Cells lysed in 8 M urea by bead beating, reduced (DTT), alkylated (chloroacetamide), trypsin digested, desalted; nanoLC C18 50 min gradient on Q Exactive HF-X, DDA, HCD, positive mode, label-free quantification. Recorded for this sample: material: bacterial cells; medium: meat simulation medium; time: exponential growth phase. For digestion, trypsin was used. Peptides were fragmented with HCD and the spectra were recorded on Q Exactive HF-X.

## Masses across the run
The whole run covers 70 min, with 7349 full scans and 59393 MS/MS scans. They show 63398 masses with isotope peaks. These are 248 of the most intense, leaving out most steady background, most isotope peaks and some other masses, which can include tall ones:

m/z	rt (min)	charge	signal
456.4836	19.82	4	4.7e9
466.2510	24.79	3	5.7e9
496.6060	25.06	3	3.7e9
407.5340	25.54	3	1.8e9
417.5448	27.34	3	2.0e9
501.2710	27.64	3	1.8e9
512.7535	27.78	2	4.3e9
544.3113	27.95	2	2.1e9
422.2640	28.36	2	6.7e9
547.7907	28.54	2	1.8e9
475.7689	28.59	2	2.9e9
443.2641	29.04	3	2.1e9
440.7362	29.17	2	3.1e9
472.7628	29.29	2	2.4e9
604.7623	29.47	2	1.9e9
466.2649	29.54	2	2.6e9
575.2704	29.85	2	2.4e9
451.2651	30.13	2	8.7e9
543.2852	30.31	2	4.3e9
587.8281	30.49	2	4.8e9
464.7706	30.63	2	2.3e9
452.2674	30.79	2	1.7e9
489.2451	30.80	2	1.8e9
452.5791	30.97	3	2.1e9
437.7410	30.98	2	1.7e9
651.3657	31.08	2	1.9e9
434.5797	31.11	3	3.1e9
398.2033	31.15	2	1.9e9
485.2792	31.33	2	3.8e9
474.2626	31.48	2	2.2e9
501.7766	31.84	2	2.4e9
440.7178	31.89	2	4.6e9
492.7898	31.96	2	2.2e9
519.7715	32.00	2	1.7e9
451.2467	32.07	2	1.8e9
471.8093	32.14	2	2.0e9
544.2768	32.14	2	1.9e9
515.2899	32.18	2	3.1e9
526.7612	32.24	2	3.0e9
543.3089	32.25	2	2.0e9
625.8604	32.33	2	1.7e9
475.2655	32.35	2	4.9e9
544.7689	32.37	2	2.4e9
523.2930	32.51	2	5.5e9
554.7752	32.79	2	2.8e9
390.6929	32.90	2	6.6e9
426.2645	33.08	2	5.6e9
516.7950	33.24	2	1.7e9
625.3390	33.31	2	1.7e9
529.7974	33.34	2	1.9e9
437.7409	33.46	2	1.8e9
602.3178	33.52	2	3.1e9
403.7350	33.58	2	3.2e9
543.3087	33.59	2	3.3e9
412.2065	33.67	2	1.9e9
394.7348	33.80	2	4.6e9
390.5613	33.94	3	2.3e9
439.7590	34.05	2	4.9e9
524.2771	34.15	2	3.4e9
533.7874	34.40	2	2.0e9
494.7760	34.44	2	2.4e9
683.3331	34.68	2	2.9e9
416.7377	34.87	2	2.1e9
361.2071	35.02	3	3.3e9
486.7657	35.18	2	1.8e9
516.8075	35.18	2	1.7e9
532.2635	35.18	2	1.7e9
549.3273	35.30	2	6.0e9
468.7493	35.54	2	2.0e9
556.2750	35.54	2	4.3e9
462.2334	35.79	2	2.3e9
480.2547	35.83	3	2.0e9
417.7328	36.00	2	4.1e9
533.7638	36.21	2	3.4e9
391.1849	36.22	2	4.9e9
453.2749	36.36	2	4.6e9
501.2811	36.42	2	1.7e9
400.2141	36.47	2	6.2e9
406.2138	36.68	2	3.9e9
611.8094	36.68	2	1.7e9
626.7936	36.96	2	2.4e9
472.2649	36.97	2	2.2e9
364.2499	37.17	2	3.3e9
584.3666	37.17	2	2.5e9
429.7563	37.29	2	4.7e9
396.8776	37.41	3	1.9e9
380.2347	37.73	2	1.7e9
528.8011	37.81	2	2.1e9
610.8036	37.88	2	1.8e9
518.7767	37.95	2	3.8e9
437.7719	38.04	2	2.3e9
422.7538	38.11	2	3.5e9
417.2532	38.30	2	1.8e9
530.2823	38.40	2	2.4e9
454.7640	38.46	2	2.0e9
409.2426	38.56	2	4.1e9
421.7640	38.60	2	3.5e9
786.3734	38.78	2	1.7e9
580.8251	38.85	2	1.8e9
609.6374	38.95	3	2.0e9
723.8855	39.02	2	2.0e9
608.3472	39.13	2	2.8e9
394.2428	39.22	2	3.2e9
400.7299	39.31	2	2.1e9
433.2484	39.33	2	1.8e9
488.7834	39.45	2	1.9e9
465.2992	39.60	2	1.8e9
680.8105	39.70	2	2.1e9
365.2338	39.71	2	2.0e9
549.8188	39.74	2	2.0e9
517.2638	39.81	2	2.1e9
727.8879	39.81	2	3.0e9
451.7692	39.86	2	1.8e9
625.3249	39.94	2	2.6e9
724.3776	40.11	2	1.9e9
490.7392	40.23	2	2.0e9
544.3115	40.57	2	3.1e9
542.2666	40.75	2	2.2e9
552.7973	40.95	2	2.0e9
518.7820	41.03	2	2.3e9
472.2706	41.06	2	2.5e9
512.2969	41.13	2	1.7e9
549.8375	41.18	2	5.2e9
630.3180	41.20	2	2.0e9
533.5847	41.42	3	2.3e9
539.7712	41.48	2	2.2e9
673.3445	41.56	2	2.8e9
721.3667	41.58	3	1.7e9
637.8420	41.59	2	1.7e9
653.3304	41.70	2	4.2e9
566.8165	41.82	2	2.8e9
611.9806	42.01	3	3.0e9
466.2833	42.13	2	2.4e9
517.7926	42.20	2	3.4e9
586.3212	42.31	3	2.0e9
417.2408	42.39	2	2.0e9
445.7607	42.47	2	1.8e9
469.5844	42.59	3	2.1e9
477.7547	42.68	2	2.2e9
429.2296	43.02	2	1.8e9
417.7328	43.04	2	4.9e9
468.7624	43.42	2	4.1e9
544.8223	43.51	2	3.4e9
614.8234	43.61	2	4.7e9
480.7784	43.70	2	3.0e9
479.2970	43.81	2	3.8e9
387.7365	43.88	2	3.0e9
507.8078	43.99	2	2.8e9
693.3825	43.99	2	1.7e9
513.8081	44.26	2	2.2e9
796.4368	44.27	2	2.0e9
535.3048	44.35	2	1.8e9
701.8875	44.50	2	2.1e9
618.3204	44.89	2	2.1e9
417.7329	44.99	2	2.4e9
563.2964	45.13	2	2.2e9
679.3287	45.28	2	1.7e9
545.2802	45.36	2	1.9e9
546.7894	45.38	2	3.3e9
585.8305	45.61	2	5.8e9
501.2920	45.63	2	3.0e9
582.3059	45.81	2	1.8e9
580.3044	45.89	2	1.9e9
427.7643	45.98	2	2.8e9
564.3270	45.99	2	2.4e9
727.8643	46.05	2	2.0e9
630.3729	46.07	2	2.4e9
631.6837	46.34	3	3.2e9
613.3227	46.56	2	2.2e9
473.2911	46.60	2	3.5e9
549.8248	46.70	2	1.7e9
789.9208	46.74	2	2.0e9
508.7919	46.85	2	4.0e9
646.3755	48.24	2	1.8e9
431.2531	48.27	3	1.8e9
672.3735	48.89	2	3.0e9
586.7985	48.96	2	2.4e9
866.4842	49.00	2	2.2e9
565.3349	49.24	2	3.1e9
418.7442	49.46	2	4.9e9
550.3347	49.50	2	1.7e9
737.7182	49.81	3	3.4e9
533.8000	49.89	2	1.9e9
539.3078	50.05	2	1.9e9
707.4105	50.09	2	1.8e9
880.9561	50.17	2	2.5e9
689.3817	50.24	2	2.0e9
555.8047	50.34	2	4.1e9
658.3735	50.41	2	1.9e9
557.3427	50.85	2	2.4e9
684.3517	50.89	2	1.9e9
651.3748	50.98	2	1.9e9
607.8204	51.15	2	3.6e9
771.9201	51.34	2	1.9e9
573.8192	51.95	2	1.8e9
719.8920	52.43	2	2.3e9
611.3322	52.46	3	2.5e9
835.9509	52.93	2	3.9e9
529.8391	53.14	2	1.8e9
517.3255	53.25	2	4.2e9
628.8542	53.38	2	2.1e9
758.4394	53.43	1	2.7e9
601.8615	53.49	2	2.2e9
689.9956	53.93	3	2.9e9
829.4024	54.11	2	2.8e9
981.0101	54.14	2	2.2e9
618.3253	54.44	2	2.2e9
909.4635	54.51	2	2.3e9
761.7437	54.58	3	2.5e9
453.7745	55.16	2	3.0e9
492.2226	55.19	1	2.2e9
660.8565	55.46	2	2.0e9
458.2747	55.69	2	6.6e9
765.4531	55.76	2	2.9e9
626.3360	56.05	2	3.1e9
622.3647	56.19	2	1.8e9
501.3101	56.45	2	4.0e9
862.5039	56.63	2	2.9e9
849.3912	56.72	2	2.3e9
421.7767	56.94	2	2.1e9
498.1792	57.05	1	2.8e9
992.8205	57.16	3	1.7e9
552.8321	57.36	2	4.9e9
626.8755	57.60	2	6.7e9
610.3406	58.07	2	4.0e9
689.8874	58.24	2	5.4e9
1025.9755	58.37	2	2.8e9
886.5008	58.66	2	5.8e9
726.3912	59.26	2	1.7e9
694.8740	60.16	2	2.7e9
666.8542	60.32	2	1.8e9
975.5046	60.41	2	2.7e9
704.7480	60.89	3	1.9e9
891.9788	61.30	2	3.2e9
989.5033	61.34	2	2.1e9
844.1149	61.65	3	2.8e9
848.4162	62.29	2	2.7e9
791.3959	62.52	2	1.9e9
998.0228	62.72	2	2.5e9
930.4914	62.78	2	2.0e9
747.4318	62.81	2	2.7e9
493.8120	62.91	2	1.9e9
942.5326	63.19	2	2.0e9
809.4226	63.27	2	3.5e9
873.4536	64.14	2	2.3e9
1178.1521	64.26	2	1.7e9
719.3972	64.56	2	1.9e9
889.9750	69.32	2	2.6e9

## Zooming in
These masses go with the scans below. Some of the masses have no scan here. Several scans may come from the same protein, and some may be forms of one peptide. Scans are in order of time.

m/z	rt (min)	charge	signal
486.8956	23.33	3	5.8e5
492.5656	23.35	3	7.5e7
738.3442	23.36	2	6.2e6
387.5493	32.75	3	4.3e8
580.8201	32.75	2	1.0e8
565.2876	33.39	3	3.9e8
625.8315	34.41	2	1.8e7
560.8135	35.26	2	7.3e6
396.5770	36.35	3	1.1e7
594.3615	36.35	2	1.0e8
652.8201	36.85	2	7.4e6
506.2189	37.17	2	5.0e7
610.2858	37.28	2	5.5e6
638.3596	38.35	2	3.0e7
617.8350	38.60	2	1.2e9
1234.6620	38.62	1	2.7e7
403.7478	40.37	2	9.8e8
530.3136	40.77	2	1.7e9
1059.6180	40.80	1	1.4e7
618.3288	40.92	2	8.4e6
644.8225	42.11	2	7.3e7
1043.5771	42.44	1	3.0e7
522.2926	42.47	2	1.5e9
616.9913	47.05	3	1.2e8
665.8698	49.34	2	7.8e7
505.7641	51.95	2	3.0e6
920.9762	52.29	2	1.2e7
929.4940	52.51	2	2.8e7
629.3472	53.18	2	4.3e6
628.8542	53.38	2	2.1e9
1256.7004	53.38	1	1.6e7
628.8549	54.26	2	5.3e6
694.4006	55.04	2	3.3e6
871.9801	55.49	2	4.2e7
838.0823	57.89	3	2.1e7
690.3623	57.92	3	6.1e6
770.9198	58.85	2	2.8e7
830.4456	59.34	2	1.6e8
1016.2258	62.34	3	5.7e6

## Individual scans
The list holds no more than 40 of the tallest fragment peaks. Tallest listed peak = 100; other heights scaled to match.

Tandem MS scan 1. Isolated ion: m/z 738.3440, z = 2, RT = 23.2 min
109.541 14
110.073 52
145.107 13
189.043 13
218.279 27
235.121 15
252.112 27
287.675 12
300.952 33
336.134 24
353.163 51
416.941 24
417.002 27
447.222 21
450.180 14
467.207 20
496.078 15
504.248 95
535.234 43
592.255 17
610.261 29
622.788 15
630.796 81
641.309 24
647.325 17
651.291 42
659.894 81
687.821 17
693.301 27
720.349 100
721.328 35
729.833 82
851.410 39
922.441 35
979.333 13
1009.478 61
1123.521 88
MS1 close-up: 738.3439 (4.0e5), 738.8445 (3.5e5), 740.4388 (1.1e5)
Annotation: 647.325 is y_5; 851.410 is y_7 +GF; 922.441 is y_8 +A; 1009.478 is y_9 +S; 1123.521 is y_10 +N; 630.796 is y_11^2 +H; 687.821 is y_12^2 +N; 353.163 is b_3 +TNH; 467.207 is b_4 +N; 651.291 is b_12^2; 336.134 is b_3-NH3; 450.180 is b_4-NH3; 729.833 is parent-NH3^2; 252.112 is int(NH); 110.073 is immonium H
Candidate sequences:
1. TNHNSAGFTNQER (near certain)

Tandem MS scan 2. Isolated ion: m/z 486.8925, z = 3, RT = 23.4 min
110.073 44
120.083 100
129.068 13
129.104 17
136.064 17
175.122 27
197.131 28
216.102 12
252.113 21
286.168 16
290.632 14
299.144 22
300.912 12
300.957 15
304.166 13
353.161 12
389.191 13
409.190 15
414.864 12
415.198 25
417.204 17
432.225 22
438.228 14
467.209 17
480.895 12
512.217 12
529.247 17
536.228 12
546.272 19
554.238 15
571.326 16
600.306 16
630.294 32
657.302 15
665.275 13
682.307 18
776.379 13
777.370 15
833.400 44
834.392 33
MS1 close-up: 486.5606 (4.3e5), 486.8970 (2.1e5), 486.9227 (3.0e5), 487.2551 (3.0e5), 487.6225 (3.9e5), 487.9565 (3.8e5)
Annotation: -
Candidate sequences: unassigned

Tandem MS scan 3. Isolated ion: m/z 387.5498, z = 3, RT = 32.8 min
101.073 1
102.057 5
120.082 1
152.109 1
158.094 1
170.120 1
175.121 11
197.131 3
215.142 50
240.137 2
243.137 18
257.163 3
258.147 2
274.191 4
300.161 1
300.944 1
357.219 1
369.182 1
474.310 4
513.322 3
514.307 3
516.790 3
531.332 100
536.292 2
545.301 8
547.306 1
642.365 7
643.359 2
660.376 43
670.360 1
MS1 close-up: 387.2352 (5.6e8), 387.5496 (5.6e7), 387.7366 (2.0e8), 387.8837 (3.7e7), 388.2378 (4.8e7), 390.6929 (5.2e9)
Annotation: 175.121 is y_1 +R; 547.306 is y_4 +PQF; 516.790 is y_8^2; 545.301 is y_9^2 +G; 158.094 is y_1-NH3; 536.292 is y_9-H2O^2; 101.073 is a_2; 120.082 is immonium F
Candidate sequences:
1. AGSIREPQFR (very likely)

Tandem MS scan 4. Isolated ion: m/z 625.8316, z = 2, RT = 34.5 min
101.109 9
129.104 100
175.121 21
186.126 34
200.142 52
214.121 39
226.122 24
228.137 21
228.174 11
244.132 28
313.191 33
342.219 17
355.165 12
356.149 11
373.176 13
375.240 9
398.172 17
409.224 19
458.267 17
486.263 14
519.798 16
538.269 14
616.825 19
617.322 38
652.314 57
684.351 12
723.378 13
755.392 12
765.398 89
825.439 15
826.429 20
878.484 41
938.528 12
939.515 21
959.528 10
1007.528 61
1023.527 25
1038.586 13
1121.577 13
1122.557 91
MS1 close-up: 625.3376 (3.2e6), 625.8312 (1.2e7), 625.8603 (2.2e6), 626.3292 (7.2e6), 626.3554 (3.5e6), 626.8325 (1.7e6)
Annotation: 723.378 is y_6; 1023.527 is y_9 +SNV; 228.137 is b_2 +NL; 755.392 is b_7; 129.104 is y_1-H2O; 200.142 is a_2; 616.825 is parent-H2O^2; 617.322 is parent-NH3^2
Candidate sequences:
1. NLSNVQVM(+15.99)TTK (very likely)

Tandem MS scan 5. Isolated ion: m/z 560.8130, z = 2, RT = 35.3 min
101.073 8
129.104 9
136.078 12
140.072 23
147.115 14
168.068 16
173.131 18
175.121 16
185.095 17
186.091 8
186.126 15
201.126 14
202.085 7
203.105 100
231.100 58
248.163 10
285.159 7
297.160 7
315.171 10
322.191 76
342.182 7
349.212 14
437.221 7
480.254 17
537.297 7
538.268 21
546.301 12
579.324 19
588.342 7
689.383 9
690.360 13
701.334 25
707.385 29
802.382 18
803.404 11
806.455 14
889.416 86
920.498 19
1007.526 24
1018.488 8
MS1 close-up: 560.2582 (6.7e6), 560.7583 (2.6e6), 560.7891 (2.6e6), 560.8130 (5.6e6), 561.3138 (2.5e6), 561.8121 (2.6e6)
Annotation: 147.115 is y_1 +K; 248.163 is y_2 +T; 349.212 is y_3 +T; 480.254 is y_4 +M; 579.324 is y_5 +V; 707.385 is y_6 +Q; 806.455 is y_7 +V; 920.498 is y_8 +N; 1007.526 is y_9 +S; 201.126 is b_2 +LS; 315.171 is b_3 +N; 129.104 is y_1-H2O; 690.360 is y_6-NH3; 297.160 is b_3-H2O; 173.131 is a_2; 342.182 is int(NVQ); 101.073 is immonium Q
Candidate sequences:
1. LSNVQVMTTK (near certain)

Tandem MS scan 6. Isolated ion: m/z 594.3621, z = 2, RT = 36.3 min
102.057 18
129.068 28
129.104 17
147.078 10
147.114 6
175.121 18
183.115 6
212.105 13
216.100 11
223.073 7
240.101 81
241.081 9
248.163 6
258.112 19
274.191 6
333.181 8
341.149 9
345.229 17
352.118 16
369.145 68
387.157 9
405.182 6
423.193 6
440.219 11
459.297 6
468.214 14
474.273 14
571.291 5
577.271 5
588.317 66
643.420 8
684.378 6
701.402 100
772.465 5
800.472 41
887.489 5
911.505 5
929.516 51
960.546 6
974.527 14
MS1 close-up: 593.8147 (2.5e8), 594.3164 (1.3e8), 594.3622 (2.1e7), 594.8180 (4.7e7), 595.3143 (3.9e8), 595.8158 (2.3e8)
Annotation: 147.114 is y_1 +K; 248.163 is y_2 +T; 960.546 is y_9; 129.104 is y_1-H2O
Candidate sequences:
1. KVLANLSVDTK (very likely)

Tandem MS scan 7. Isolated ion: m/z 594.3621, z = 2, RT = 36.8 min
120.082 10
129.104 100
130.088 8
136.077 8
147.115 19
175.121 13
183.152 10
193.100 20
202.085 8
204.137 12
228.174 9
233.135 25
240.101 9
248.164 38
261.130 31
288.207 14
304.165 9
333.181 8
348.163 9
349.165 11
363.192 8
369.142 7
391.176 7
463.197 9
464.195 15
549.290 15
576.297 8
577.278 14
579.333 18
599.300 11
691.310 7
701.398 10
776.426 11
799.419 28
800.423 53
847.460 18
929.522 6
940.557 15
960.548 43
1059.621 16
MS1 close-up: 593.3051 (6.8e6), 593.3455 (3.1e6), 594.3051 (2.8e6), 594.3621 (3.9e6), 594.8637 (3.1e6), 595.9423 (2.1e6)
The same precursor as scan 6 and at about the same time. Recurring here: scan 6's y_1, y_2 and y_9.
Annotation: 147.115 is y_1 +K; 248.164 is y_2 +T; 363.192 is y_3 +D; 549.290 is y_5 +SV; 776.426 is y_7 +NL; 847.460 is y_8 +A; 960.548 is y_9 +L; 1059.621 is y_10 +V; 228.174 is b_2 +KV; 940.557 is b_9; 129.104 is y_1-H2O; 130.088 is y_1-NH3
Candidate sequences:
1. KVLANLSVDTK (near certain)

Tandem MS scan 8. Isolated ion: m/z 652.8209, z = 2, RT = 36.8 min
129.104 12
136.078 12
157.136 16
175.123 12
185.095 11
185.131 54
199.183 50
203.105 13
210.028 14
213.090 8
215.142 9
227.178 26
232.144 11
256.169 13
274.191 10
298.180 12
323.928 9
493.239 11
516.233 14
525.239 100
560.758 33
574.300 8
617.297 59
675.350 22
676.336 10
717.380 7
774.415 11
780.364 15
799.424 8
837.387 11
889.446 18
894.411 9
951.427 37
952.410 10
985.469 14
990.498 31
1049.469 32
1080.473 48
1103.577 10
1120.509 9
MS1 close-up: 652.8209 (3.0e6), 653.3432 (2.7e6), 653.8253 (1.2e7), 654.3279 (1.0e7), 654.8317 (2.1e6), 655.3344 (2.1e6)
Annotation: 175.123 is y_1 +R; 232.144 is y_2 +G; 837.387 is y_7; 952.410 is y_8 +D; 1049.469 is y_9 +P; 525.239 is y_9^2; 1120.509 is y_10 +A; 560.758 is y_10^2; 185.131 is b_2 +IA; 256.169 is b_3 +A; 985.469 is y_9-CH4SO; 493.239 is y_9-CH4SO^2; 516.233 is y_9-H2O^2; 157.136 is a_2
Candidate sequences:
1. IAAPDTM(+15.99)DIEGR (very likely)
Probably mixed in: TTITDVTAEQAR/2 at m/z 653.35, with 203.105 is b_2; 574.300 is y_5; 675.350 is y_6; 774.415 is y_7; 889.446 is y_8; 990.498 is y_9; 1103.577 is y_10

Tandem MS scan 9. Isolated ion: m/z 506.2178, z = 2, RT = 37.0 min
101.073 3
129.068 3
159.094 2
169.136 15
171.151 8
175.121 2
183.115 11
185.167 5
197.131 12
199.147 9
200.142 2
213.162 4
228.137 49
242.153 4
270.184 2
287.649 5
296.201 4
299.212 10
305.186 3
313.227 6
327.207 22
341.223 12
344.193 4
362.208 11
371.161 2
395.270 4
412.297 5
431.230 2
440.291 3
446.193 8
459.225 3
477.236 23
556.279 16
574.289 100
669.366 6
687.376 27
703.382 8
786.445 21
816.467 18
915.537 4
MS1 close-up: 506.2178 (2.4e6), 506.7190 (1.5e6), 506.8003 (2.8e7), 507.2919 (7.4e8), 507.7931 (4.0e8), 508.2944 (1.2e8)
Annotation: 175.121 is y_1 +R; 159.094 is immonium W
Candidate sequences:
1. GEWDDAYR (toss-up)

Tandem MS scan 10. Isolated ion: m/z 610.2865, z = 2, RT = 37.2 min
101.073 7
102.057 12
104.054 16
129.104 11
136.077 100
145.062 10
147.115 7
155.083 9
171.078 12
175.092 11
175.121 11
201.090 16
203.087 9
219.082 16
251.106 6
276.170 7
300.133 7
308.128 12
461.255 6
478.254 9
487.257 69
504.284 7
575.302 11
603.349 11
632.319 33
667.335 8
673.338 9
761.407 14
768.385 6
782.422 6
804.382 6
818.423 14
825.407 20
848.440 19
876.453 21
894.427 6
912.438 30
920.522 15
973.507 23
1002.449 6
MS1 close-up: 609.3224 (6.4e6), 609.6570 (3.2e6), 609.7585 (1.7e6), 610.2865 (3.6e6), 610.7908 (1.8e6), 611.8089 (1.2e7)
Annotation: 175.121 is y_1 +R; 276.170 is y_2 +T; 667.335 is y_5 +MM(+15.99)L; 768.385 is y_6 +T; 825.407 is y_7 +G; 912.438 is y_8 +S; 145.062 is b_2 +SG; 308.128 is b_3 +Y; 761.407 is y_7-CH4SO; 848.440 is y_8-CH4SO; 894.427 is y_8-H2O; 104.054 is immonium M; 136.077 is immonium Y
Candidate sequences:
1. SGYSGTMM(+15.99)LTR (toss-up)
2. SGYSGTM(+15.99)MLTR (toss-up)

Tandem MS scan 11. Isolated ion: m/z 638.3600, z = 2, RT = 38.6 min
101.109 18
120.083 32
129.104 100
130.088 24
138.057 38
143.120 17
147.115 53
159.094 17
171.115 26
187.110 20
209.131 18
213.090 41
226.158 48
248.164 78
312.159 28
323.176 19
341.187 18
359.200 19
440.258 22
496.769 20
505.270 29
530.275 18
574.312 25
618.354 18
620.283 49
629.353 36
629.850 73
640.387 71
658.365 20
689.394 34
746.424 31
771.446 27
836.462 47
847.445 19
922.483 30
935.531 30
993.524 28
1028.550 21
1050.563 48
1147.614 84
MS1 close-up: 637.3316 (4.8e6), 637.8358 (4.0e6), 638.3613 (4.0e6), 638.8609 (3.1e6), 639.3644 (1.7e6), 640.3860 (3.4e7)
Annotation: 147.115 is y_1 +K; 248.164 is y_2 +T; 505.270 is y_4 +QE; 618.354 is y_5 +I; 689.394 is y_6 +A; 836.462 is y_7 +F; 935.531 is y_8 +V; 1050.563 is y_9 +D; 1147.614 is y_10 +P; 574.312 is y_10^2; 226.158 is b_2 +KP; 341.187 is b_3 +D; 440.258 is b_4 +V; 658.365 is b_6 +FA; 771.446 is b_7 +I; 1028.550 is b_9 +QE; 129.104 is y_1-H2O; 130.088 is y_1-NH3; 359.200 is y_3-H2O; 209.131 is b_2-NH3; 323.176 is b_3-H2O; 101.109 is a_1; 629.353 is parent-H2O^2; 629.850 is parent-NH3^2; 213.090 is int(PD); 312.159 is int(PDV); 120.083 is immonium F
Candidate sequences:
1. KPDVFAIQETK (near certain)

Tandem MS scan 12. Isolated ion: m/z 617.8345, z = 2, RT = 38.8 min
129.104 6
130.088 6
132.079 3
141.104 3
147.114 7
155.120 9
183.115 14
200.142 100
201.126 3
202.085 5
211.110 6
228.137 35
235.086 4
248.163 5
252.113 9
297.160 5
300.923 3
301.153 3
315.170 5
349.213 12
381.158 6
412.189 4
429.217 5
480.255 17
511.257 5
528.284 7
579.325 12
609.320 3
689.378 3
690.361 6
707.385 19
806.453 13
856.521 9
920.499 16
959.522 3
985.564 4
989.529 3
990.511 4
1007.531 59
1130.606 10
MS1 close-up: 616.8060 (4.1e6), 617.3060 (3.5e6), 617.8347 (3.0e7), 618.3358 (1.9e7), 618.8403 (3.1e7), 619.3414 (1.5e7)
Compared with scan 4, this peptide measures about 15.99 Da lighter. Shared peaks include scan 4's b_2. Shifted by that mass: scan 4's y_6 to 707.385, y_9 to 1007.531.
Annotation: 147.114 is y_1 +K; 248.163 is y_2 +T; 349.213 is y_3 +T; 480.255 is y_4 +M; 579.325 is y_5 +V; 707.385 is y_6 +Q; 806.453 is y_7 +V; 920.499 is y_8 +N; 1007.531 is y_9 +S; 228.137 is b_2 +NL; 315.170 is b_3 +S; 429.217 is b_4 +N; 528.284 is b_5 +V; 129.104 is y_1-H2O; 130.088 is y_1-NH3; 689.378 is y_6-H2O; 690.361 is y_6-NH3; 989.529 is y_9-H2O; 990.511 is y_9-NH3; 211.110 is b_2-NH3; 297.160 is b_3-H2O; 412.189 is b_4-NH3; 511.257 is b_5-NH3; 200.142 is a_2; 609.320 is parent-NH3^2; 183.115 is int(LS-H2O); 201.126 is int(LS); 202.085 is int(SN); 301.153 is int(SNV)
Candidate sequences:
1. NLSNVQVMTTK (near certain)

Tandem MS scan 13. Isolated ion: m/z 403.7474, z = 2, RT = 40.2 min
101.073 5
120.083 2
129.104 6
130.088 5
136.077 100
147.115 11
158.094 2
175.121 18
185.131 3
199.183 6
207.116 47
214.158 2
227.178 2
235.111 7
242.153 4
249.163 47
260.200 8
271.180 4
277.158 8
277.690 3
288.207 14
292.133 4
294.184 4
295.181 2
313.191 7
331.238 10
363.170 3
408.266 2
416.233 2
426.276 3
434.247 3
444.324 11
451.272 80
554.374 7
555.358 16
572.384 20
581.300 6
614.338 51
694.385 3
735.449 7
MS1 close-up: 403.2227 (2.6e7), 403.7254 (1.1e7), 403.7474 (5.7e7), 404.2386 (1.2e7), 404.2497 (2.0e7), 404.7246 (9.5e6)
Annotation: 147.115 is y_1 +K; 260.200 is y_2 +L; 331.238 is y_3 +A; 444.324 is y_4 +L; 572.384 is y_5 +Q; 735.449 is y_6 +Y; 235.111 is b_2 +AY; 363.170 is b_3 +Q; 129.104 is y_1-H2O; 130.088 is y_1-NH3; 555.358 is y_5-NH3; 207.116 is a_2; 185.131 is int(LA); 214.158 is int(QL-CO); 242.153 is int(QL); 292.133 is int(YQ); 313.191 is int(QLA); 426.276 is int(QLAL); 101.073 is immonium Q; 136.077 is immonium Y
Candidate sequences:
1. AYQLALK (near certain)

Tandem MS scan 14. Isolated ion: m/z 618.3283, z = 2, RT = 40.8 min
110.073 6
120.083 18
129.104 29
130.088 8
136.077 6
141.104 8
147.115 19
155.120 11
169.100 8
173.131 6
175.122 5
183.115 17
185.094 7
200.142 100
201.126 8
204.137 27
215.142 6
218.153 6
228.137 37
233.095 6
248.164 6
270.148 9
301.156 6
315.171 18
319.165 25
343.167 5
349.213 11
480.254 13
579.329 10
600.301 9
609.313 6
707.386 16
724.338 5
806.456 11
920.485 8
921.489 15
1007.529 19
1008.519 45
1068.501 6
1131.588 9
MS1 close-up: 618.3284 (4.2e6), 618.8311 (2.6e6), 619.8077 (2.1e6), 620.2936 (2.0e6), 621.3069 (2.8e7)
Against scan 12, this peptide measures about 0.99 Da heavier. Recurring here: that scan's b_3, y_1, y_2, y_3, y_4, y_5, y_6 and y_7. Shifted by that mass: that scan's y_8 to 921.489, y_9 to 1008.519.
Annotation: 147.115 is y_1 +K; 248.164 is y_2 +T; 349.213 is y_3 +T; 480.254 is y_4 +M; 579.329 is y_5 +V; 707.386 is y_6 +Q; 806.456 is y_7 +V; 921.489 is y_8 +N(+0.98); 1008.519 is y_9 +S; 228.137 is b_2 +NL; 315.171 is b_3 +S; 129.104 is y_1-H2O; 130.088 is y_1-NH3; 200.142 is a_2; 173.131 is int(LS-CO); 183.115 is int(LS-H2O); 201.126 is int(LS); 343.167 is int(N(+0.98)VQ)
Candidate sequences:
1. NLSN(+0.98)VQVMTTK (near certain)

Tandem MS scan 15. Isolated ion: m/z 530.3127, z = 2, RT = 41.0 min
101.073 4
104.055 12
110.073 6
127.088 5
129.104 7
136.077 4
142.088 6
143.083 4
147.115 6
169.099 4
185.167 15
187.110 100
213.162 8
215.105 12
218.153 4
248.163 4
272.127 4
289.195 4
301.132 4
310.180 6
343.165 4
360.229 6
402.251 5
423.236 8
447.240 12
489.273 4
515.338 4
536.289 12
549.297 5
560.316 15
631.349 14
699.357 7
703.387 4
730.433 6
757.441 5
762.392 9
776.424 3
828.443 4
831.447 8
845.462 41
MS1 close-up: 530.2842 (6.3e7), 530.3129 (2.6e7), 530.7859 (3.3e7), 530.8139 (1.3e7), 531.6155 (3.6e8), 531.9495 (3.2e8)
Relative to scan 7, this peptide measures about 128.10 Da lighter. Recurring here: that scan's y_1, y_2, y_5 and y_7.
Annotation: 147.115 is y_1 +K; 248.163 is y_2 +T; 549.297 is y_5 +SVD; 776.424 is y_7 +NL; 213.162 is b_2 +VL; 129.104 is y_1-H2O; 185.167 is a_2
Candidate sequences:
1. VLANLSVDTK (very likely)

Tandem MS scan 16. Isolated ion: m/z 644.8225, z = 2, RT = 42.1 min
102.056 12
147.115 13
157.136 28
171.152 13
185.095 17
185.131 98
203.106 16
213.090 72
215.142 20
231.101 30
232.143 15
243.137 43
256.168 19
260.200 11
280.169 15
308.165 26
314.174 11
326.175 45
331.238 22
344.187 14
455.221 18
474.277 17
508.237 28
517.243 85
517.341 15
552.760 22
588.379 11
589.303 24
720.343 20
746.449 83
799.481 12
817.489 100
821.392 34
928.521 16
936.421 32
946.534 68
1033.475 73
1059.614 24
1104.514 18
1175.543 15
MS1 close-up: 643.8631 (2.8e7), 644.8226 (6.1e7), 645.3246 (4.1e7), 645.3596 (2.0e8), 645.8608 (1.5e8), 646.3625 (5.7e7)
Relative to scan 8, the neutral mass is about 16.00 Da lighter. The peaks in common include that scan's b_2, b_3 and y_2. Moved by the same mass, divided by the ion's charge: that scan's y_7 to 821.392, y_8 to 936.421, y_9 to 1033.475, y_9^2 to 517.243, y_10 to 1104.514.
Annotation: 232.143 is y_2 +GR; 474.277 is y_4 +IE; 589.303 is y_5 +D; 720.343 is y_6 +M; 821.392 is y_7 +T; 936.421 is y_8 +D; 1033.475 is y_9 +P; 517.243 is y_9^2; 1104.514 is y_10 +A; 552.760 is y_10^2; 1175.543 is y_11 +A; 185.131 is b_2 +IA; 256.168 is b_3 +A; 508.237 is y_9-H2O^2; 157.136 is a_2; 185.095 is int(PD-CO); 213.090 is int(PD); 215.142 is int(IE-CO); 243.137 is int(IE); 102.056 is immonium E
Candidate sequences:
1. IAAPDTMDIEGR (near certain)
Probably mixed in: ETLEATGASVALK/2 at m/z 645.36, with 147.115 is y_1; 231.101 is b_2; 260.200 is y_2; 331.238 is y_3; 344.187 is b_3; 517.341 is y_5; 588.379 is y_6; 746.449 is y_8; 817.489 is y_9; 946.534 is y_10; 1059.614 is y_11

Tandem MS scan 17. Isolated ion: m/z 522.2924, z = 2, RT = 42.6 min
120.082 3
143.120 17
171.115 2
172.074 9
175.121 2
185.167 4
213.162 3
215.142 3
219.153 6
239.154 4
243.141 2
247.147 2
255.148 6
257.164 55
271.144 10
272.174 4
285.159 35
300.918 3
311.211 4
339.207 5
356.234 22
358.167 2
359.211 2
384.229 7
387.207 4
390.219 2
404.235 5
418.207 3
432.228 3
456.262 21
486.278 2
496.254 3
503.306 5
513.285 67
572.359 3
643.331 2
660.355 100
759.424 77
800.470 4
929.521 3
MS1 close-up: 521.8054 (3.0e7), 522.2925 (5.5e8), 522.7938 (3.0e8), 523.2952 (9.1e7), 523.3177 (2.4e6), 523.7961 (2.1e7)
Annotation: 175.121 is y_1 +R; 272.174 is y_2 +P; 359.211 is y_3 +S; 456.262 is y_4 +P; 513.285 is y_5 +G; 660.355 is y_6 +F; 759.424 is y_7 +V; 172.074 is b_3 +GGG; 285.159 is b_4 +I; 384.229 is b_5 +V; 255.148 is y_2-NH3; 496.254 is y_5-NH3; 643.331 is y_6-NH3; 257.164 is a_4; 356.234 is a_5; 143.120 is int(GI-CO); 171.115 is int(GI); 185.167 is int(IV-CO); 213.162 is int(IV); 219.153 is int(VF-CO); 247.147 is int(VF); 120.082 is immonium F
Candidate sequences:
1. GGGIVFGPSPR (near certain)

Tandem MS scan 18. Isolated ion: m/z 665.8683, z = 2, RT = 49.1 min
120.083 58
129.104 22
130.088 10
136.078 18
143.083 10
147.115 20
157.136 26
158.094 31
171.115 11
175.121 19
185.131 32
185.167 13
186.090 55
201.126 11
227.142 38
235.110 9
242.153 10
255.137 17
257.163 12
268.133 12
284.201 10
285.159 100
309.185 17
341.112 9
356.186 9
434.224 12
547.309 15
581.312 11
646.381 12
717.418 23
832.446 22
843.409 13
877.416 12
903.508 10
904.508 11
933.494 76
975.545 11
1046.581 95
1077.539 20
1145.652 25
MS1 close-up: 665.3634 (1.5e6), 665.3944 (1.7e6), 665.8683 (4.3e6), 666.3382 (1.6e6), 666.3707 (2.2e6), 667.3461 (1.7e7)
Annotation: 175.121 is y_1 +R; 434.224 is y_3 +MQ; 547.309 is y_4 +L; 646.381 is y_5 +V; 717.418 is y_6 +A; 832.446 is y_7 +D; 933.494 is y_8 +T; 1046.581 is y_9 +I; 1145.652 is y_10 +V; 186.090 is b_2 +NA; 285.159 is b_3 +V; 268.133 is b_3-NH3; 158.094 is a_2; 257.163 is a_3; 171.115 is int(AV); 284.201 is int(AVI)
Candidate sequences:
1. NAVITDAVLMQR (near certain)

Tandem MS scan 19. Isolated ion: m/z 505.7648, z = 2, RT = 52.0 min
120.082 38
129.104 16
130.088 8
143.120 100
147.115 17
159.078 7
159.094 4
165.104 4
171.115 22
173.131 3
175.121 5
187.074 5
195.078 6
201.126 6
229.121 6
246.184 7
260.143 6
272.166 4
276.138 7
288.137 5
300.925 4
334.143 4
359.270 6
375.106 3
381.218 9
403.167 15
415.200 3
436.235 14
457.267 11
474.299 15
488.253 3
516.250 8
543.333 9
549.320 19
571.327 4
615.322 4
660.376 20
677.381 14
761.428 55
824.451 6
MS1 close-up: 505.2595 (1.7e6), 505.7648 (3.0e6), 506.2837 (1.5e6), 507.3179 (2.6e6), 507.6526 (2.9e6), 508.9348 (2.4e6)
Annotation: 175.121 is y_1 +R; 436.235 is y_3 +FN; 549.320 is y_4 +I; 677.381 is y_5 +Q; 824.451 is y_6 +F; 187.074 is b_2 +DA; 334.143 is b_3 +F; 159.078 is a_2; 120.082 is immonium F
Candidate sequences:
1. DAFQIFNR (near certain)

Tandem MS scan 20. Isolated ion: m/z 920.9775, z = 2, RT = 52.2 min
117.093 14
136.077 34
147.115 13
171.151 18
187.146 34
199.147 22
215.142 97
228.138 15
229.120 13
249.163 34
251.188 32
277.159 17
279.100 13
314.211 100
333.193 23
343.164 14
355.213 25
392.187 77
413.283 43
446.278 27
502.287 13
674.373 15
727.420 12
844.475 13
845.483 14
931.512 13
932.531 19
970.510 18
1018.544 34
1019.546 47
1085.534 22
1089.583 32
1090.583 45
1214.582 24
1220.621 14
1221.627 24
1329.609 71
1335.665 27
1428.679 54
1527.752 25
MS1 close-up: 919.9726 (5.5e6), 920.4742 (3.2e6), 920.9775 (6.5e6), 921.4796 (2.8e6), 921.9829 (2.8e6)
Annotation: 333.193 is y_3 +SAR; 446.278 is y_4 +L; 727.420 is y_7 +N(-17.03)AI; 970.510 is y_9 +NE; 1085.534 is y_10 +D; 1214.582 is y_11 +E; 1329.609 is y_12 +D; 1428.679 is y_13 +V; 1527.752 is y_14 +V; 215.142 is b_2 +TL; 314.211 is b_3 +V; 413.283 is b_4 +V; 187.146 is a_2; 171.151 is int(VV-CO); 199.147 is int(VV)
Candidate sequences:
1. TLVVVDEDNEN(-17.03)AILSAR (likely)

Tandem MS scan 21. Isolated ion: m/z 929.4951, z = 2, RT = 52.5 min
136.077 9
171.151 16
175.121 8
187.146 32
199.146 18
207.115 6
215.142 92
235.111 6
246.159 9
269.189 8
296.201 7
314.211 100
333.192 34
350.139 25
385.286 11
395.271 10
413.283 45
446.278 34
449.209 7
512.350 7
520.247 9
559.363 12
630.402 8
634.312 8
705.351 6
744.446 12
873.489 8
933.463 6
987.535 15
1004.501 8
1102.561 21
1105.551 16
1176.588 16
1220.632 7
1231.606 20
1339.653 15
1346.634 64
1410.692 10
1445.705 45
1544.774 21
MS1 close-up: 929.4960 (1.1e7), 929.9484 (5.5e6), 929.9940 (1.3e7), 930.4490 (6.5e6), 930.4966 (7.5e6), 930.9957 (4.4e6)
Annotation: 175.121 is y_1 +R; 246.159 is y_2 +A; 333.192 is y_3 +S; 446.278 is y_4 +L; 559.363 is y_5 +I; 630.402 is y_6 +A; 744.446 is y_7 +N; 873.489 is y_8 +E; 987.535 is y_9 +N; 1102.561 is y_10 +D; 1231.606 is y_11 +E; 1346.634 is y_12 +D; 1445.705 is y_13 +V; 1544.774 is y_14 +V; 215.142 is b_2 +TL; 314.211 is b_3 +V; 413.283 is b_4 +V; 512.350 is b_5 +V; 296.201 is b_3-H2O; 395.271 is b_4-H2O; 187.146 is a_2; 385.286 is a_4; 171.151 is int(VV-CO); 199.146 is int(VV)
Candidate sequences:
1. TLVVVDEDNENAILSAR (near certain)
Probably mixed in: AYDVAYATADLAGDVTDK/2 at m/z 929.95, with 235.111 is b_2; 350.139 is b_3; 449.209 is b_4; 520.247 is b_5; 634.312 is y_6; 705.351 is y_7; 933.463 is y_9; 1004.501 is y_10; 1105.551 is y_11; 1176.588 is y_12; 1339.653 is y_13; 1410.692 is y_14

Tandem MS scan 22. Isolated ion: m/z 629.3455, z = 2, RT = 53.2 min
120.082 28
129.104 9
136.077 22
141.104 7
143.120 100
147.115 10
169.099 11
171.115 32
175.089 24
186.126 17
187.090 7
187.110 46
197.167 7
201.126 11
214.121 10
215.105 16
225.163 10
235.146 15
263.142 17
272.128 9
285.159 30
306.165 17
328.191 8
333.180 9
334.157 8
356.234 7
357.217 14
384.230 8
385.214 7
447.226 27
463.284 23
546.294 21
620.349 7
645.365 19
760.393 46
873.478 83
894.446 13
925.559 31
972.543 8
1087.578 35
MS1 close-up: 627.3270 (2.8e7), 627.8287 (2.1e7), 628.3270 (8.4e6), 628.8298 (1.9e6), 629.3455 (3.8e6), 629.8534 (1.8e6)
Annotation: 147.115 is y_1 +K; 333.180 is y_3 +AD; 447.226 is y_4 +N; 546.294 is y_5 +V; 645.365 is y_6 +V; 760.393 is y_7 +D; 873.478 is y_8 +L; 972.543 is y_9 +V; 1087.578 is y_10 +N(+0.98); 171.115 is b_2 +GI; 385.214 is b_4 +N(+0.98)V; 129.104 is y_1-H2O; 143.120 is a_2; 357.217 is a_4; 186.126 is int(VN-CO); 187.110 is int(N(+0.98)V-CO); 214.121 is int(VN); 215.105 is int(N(+0.98)V); 285.159 is int(VNA); 328.191 is int(IN(+0.98)V); 384.230 is int(VVNA)
Candidate sequences:
1. GIN(+0.98)VLDVVNADK (very likely)

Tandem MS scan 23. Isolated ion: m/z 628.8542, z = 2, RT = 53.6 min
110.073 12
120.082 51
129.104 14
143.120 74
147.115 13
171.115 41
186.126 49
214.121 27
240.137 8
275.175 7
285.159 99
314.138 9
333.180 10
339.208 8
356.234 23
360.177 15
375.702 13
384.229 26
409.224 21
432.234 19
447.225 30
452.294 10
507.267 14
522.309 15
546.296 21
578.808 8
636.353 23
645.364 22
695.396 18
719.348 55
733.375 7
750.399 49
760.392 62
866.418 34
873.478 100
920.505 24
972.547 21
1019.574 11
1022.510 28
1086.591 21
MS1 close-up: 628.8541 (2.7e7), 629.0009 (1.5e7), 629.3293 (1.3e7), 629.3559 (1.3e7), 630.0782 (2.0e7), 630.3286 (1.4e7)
Relative to scan 22, the neutral mass is about 0.98 Da lighter. Shared peaks include scan 22's y_1, y_3, y_4, y_5, y_6, y_7, y_8 and y_9. Shifted by that mass: that scan's b_4 to 384.229, y_10 to 1086.591.
Annotation: 147.115 is y_1 +K; 333.180 is y_3 +AD; 447.225 is y_4 +N; 546.296 is y_5 +V; 645.364 is y_6 +V; 760.392 is y_7 +D; 873.478 is y_8 +L; 972.547 is y_9 +V; 1086.591 is y_10 +N; 171.115 is b_2 +GI; 285.159 is b_3 +N; 384.229 is b_4 +V; 129.104 is y_1-H2O; 143.120 is a_2; 356.234 is a_4; 186.126 is int(NV-CO); 214.121 is int(NV)
Candidate sequences:
1. GINVLDVVNADK (near certain)
Probably mixed in: HTGILNNLGVFPDTMQK/3 at m/z 629.00, with 275.175 is y_2; 409.224 is b_4; 507.267 is y_4; 522.309 is b_5; 636.353 is b_6; 719.348 is y_6; 750.399 is b_7; 866.418 is y_7; 920.505 is b_9; 1019.574 is b_10; 1022.510 is y_9

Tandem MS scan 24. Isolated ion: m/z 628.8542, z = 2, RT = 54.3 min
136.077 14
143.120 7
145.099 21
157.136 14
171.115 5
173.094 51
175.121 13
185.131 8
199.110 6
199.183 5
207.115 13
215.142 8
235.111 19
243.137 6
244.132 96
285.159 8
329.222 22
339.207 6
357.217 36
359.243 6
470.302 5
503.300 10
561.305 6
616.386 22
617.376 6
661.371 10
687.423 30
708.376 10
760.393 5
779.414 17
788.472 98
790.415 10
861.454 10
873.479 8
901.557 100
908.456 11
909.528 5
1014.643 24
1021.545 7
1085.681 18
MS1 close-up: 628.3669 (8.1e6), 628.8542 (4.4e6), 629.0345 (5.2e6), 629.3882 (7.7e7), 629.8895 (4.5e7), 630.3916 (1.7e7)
Same precursor as scan 23. Shared peaks include scan 23's b_2, b_3, y_7 and y_8.
Annotation: 760.393 is y_7; 873.479 is y_8 +L; 171.115 is b_2 +GI; 285.159 is b_3 +N; 244.132 is y_2-H2O; 143.120 is a_2
Candidate sequences:
1. GINVLDVVNADK (very likely)

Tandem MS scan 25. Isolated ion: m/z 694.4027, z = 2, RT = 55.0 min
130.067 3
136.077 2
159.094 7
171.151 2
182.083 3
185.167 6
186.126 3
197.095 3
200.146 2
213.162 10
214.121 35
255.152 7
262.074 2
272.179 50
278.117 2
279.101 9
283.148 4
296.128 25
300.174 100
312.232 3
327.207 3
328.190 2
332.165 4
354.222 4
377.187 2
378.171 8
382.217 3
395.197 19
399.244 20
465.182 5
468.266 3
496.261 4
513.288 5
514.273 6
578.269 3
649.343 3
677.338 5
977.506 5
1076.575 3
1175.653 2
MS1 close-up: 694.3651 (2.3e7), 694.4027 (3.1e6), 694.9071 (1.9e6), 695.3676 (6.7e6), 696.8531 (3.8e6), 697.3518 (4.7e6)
Annotation: 977.506 is y_9; 1076.575 is y_10 +V; 1175.653 is y_11 +V; 213.162 is b_2 +LV; 312.232 is b_3 +V; 185.167 is a_2
Candidate sequences:
1. LVVVDALSFEAPK (very likely)

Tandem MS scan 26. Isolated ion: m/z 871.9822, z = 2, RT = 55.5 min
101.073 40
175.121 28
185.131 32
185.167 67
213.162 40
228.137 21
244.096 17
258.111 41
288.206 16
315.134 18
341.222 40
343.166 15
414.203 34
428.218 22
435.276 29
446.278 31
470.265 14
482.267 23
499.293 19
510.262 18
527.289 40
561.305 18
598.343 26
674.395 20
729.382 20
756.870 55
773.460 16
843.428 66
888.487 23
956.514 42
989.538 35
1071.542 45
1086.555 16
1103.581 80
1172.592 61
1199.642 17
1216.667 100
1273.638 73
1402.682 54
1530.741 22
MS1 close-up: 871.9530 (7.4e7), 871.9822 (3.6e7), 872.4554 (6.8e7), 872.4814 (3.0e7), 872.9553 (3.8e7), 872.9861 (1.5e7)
Annotation: 175.121 is y_1 +R; 288.206 is y_2 +L; 446.278 is y_4 +TG; 561.305 is y_5 +D; 674.395 is y_6 +L; 773.460 is y_7 +V; 888.487 is y_8 +D; 989.538 is y_9 +T; 1103.581 is y_10 +N; 1216.667 is y_11 +L; 185.131 is b_2 +IA; 428.218 is b_4 +EN; 527.289 is b_5 +V; 1086.555 is y_10-NH3; 1199.642 is y_11-NH3; 510.262 is b_5-NH3; 499.293 is a_5; 315.134 is int(AEN); 343.166 is int(ENV); 414.203 is int(AENV)
Candidate sequences:
1. IAENVLNTDVLDTGLR (near certain)
Probably mixed in: IVQETTDINMYFIR/2 at m/z 871.95, with 213.162 is b_2; 341.222 is b_3; 435.276 is y_3; 470.265 is b_4; 598.343 is y_4; 729.382 is y_5; 843.428 is y_6; 956.514 is y_7; 1071.542 is y_8; 1172.592 is y_9; 1273.638 is y_10; 1402.682 is y_11; 1530.741 is y_12

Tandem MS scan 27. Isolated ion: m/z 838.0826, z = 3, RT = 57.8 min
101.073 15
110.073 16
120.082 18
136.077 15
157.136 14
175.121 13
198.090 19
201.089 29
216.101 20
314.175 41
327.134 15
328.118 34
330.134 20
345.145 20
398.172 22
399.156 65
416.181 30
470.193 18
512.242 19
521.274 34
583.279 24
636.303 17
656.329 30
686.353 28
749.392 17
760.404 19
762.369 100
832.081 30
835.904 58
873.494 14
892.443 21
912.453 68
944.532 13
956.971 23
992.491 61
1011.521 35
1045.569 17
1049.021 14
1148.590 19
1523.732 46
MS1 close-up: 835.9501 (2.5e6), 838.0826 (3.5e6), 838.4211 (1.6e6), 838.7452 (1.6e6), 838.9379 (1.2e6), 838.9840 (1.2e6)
Annotation: 175.121 is y_1 +R; 521.274 is y_5; 636.303 is y_6 +D; 749.392 is y_7 +L; 912.453 is y_8 +Y; 1011.521 is y_9 +V; 1148.590 is y_10 +H; 656.329 is y_11^2 +Y; 1523.732 is y_13 +PD; 762.369 is y_13^2; 835.904 is y_14^2 +F; 892.443 is y_15^2 +L; 956.971 is y_16^2 +E; 992.491 is y_17^2 +A; 216.101 is b_2 +QS; 345.145 is b_3 +E; 416.181 is b_4 +A; 198.090 is b_2-H2O; 327.134 is b_3-H2O; 328.118 is b_3-NH3; 398.172 is b_4-H2O; 399.156 is b_4-NH3; 512.242 is b_5-NH3; 583.279 is b_6-NH3; 101.073 is a_1; 832.081 is parent-H2O^3; 201.089 is int(EA); 314.175 is int(EAI); 110.073 is immonium H; 120.082 is immonium F; 136.077 is immonium Y
Candidate sequences:
1. QSEAIAELFPDYHVYLDSSTAR (near certain)

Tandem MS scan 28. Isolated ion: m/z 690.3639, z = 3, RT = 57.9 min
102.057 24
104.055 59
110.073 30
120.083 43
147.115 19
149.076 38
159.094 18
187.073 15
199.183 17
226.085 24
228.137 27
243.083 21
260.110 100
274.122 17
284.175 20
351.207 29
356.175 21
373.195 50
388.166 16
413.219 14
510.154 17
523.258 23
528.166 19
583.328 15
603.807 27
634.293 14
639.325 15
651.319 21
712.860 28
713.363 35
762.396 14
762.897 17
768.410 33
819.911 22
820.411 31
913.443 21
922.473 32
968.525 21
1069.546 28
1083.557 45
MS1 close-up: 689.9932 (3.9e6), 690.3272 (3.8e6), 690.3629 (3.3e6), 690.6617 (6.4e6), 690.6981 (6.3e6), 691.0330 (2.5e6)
Annotation: 147.115 is y_1 +K; 284.175 is y_2 +H; 413.219 is y_3 +E; 583.328 is y_5 +AV; 768.410 is y_7 +NA; 968.525 is y_9 +SI; 1083.557 is y_10 +D; 260.110 is b_2 +MQ; 373.195 is b_3 +L; 243.083 is b_2-NH3; 228.137 is int(NI); 274.122 is int(SW); 388.166 is int(SWN); 102.057 is immonium E; 104.055 is immonium M; 110.073 is immonium H; 159.094 is immonium W
Candidate sequences:
1. MQLISWNIDSINAAVEHK (near certain)

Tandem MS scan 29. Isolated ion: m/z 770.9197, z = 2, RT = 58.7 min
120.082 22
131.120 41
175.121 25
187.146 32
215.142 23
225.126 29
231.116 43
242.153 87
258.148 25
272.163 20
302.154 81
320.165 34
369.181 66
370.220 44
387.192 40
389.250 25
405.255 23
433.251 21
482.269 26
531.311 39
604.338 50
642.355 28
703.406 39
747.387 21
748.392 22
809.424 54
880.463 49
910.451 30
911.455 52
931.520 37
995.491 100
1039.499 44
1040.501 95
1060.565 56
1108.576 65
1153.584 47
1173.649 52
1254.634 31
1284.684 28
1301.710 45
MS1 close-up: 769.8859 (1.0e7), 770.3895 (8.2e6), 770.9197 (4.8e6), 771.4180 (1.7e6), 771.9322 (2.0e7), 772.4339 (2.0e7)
Annotation: 175.121 is y_1 +R; 809.424 is y_7; 880.463 is y_8 +A; 995.491 is y_9 +D; 1108.576 is y_10 +L; 320.165 is b_3 +FTA; 433.251 is b_4 +L; 231.116 is b_2-H2O; 302.154 is b_3-H2O; 405.255 is a_4; 120.082 is immonium F
Candidate sequences:
1. FTALLDAGFTDTLR (very likely)

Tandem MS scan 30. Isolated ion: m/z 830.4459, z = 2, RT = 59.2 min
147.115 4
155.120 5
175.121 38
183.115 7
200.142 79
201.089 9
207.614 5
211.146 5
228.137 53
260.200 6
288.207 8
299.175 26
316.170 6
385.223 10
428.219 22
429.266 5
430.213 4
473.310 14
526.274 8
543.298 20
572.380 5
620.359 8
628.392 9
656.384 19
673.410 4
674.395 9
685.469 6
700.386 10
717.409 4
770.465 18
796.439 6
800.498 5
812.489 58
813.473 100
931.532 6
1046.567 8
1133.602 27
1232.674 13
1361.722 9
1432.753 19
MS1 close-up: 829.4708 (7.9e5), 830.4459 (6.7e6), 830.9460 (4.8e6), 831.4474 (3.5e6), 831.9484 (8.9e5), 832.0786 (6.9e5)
Annotation: 175.121 is y_1 +R; 288.207 is y_2 +L; 674.395 is y_6; 931.532 is y_9 +TGV; 1046.567 is y_10 +N(+0.98); 1133.602 is y_11 +S; 1232.674 is y_12 +V; 428.219 is b_4; 543.298 is y_5-H2O; 656.384 is y_6-H2O
Candidate sequences:
1. IAENVSN(+0.98)TGVLDTGLR (likely)
2. IANEVSN(+0.98)TGVLDTGLR (long shot)

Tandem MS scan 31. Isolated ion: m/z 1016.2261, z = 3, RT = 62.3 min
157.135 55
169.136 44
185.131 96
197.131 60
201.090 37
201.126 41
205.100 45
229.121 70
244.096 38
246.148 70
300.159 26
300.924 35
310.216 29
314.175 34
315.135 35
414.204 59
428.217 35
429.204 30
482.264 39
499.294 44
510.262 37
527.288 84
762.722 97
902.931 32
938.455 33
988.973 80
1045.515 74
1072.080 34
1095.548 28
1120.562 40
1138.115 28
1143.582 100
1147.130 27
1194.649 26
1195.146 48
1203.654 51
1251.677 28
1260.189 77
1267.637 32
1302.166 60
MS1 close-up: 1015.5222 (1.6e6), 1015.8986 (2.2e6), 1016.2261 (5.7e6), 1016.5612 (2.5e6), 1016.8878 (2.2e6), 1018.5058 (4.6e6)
Annotation: 246.148 is y_2 +NL; 1203.654 is y_22^2; 1260.189 is y_23^2 +L; 185.131 is b_2 +IA; 314.175 is b_3 +E; 428.217 is b_4 +N; 527.288 is b_5 +V; 229.121 is y_2-NH3; 1138.115 is y_21-NH3^2; 1194.649 is y_22-H2O^2; 1195.146 is y_22-NH3^2; 1251.677 is y_23-NH3^2; 510.262 is b_5-NH3; 157.135 is a_2; 499.294 is a_5; 315.135 is int(AEN); 414.204 is int(AENV)
Candidate sequences:
1. IAENVLNTDVLDTGLRQDHAPISLTINL selected as M+1 (toss-up)

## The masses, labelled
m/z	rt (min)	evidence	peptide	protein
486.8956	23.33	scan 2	no label	-
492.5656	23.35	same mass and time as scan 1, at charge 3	TNHNSAGFTNQER	xth
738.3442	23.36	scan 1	TNHNSAGFTNQER	xth
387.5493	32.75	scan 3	AGSIREPQFR	rplD
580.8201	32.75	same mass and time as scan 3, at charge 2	AGSIREPQFR	rplD
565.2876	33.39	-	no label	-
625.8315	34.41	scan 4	NLSNVQVM(+15.99)TTK	rplD
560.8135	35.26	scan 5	LSNVQVMTTK	rplD
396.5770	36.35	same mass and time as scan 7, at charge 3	KVLANLSVDTK	rplD
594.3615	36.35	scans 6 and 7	KVLANLSVDTK	rplD
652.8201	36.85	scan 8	IAAPDTM(+15.99)DIEGR	xth
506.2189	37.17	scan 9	GEWDDAYR (uncertain)	xth, if the peptide is right
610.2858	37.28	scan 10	SGYSGTMM(+15.99)LTR (site uncertain)	xth
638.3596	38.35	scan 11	KPDVFAIQETK	xth
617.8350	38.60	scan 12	NLSNVQVMTTK	rplD
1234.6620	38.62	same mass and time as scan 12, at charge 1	NLSNVQVMTTK	rplD
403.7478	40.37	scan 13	AYQLALK	rplD
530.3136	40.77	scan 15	VLANLSVDTK	rplD
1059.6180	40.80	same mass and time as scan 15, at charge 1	VLANLSVDTK	rplD
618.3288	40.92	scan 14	NLSN(+0.98)VQVMTTK	rplD
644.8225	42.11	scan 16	IAAPDTMDIEGR	xth
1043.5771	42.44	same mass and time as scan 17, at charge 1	GGGIVFGPSPR	rplD
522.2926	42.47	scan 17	GGGIVFGPSPR	rplD
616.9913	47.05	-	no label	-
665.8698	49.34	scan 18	NAVITDAVLMQR	rplD
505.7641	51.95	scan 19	DAFQIFNR	a variant or close relative of DUF975 family protein (A0A9Q3XVM5)
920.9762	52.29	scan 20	TLVVVDEDNEN(-17.03)AILSAR (uncertain)	rplD, if the peptide is right
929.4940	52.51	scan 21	TLVVVDEDNENAILSAR	rplD
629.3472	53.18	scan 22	GIN(+0.98)VLDVVNADK	rplD
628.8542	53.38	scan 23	GINVLDVVNADK	rplD
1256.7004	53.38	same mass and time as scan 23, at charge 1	GINVLDVVNADK	rplD
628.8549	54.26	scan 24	GINVLDVVNADK	rplD
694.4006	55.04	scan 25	LVVVDALSFEAPK	rplD
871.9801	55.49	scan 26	IAENVLNTDVLDTGLR	xth
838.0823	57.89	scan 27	QSEAIAELFPDYHVYLDSSTAR	xth
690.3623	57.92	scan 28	MQLISWNIDSINAAVEHK	xth
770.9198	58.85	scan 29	FTALLDAGFTDTLR	xth
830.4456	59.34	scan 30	IAENVSN(+0.98)TGVLDTGLR (uncertain)	a variant or close relative of xth, if the peptide is right
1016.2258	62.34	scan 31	IAENVLNTDVLDTGLRQDHAPISLTINL selected as M+1 (uncertain)	xth, if the peptide is right

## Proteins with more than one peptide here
- Scans 1, 8, 10, 11, 16, 26, 27, 28 and 29: 8 peptides of Exodeoxyribonuclease III (xth, A0A9Q3SX32). These scans cover residues 1-18, 36-46, 56-88, 99-110, 179-191, 194-207 and 245-260 of its 272 residues. Scans 9, 30 and 31 may belong here too.
- Scans 3, 4, 5, 6, 7, 12, 13, 14, 15, 17, 18, 21, 22, 23, 24 and 25: 11 peptides of Large ribosomal subunit protein uL4 (rplD, A0A9Q3SWW0). These scans cover residues 30-41, 75-95, 105-111, 123-135 and 141-191 of its 207 residues. Scan 20 may belong here too.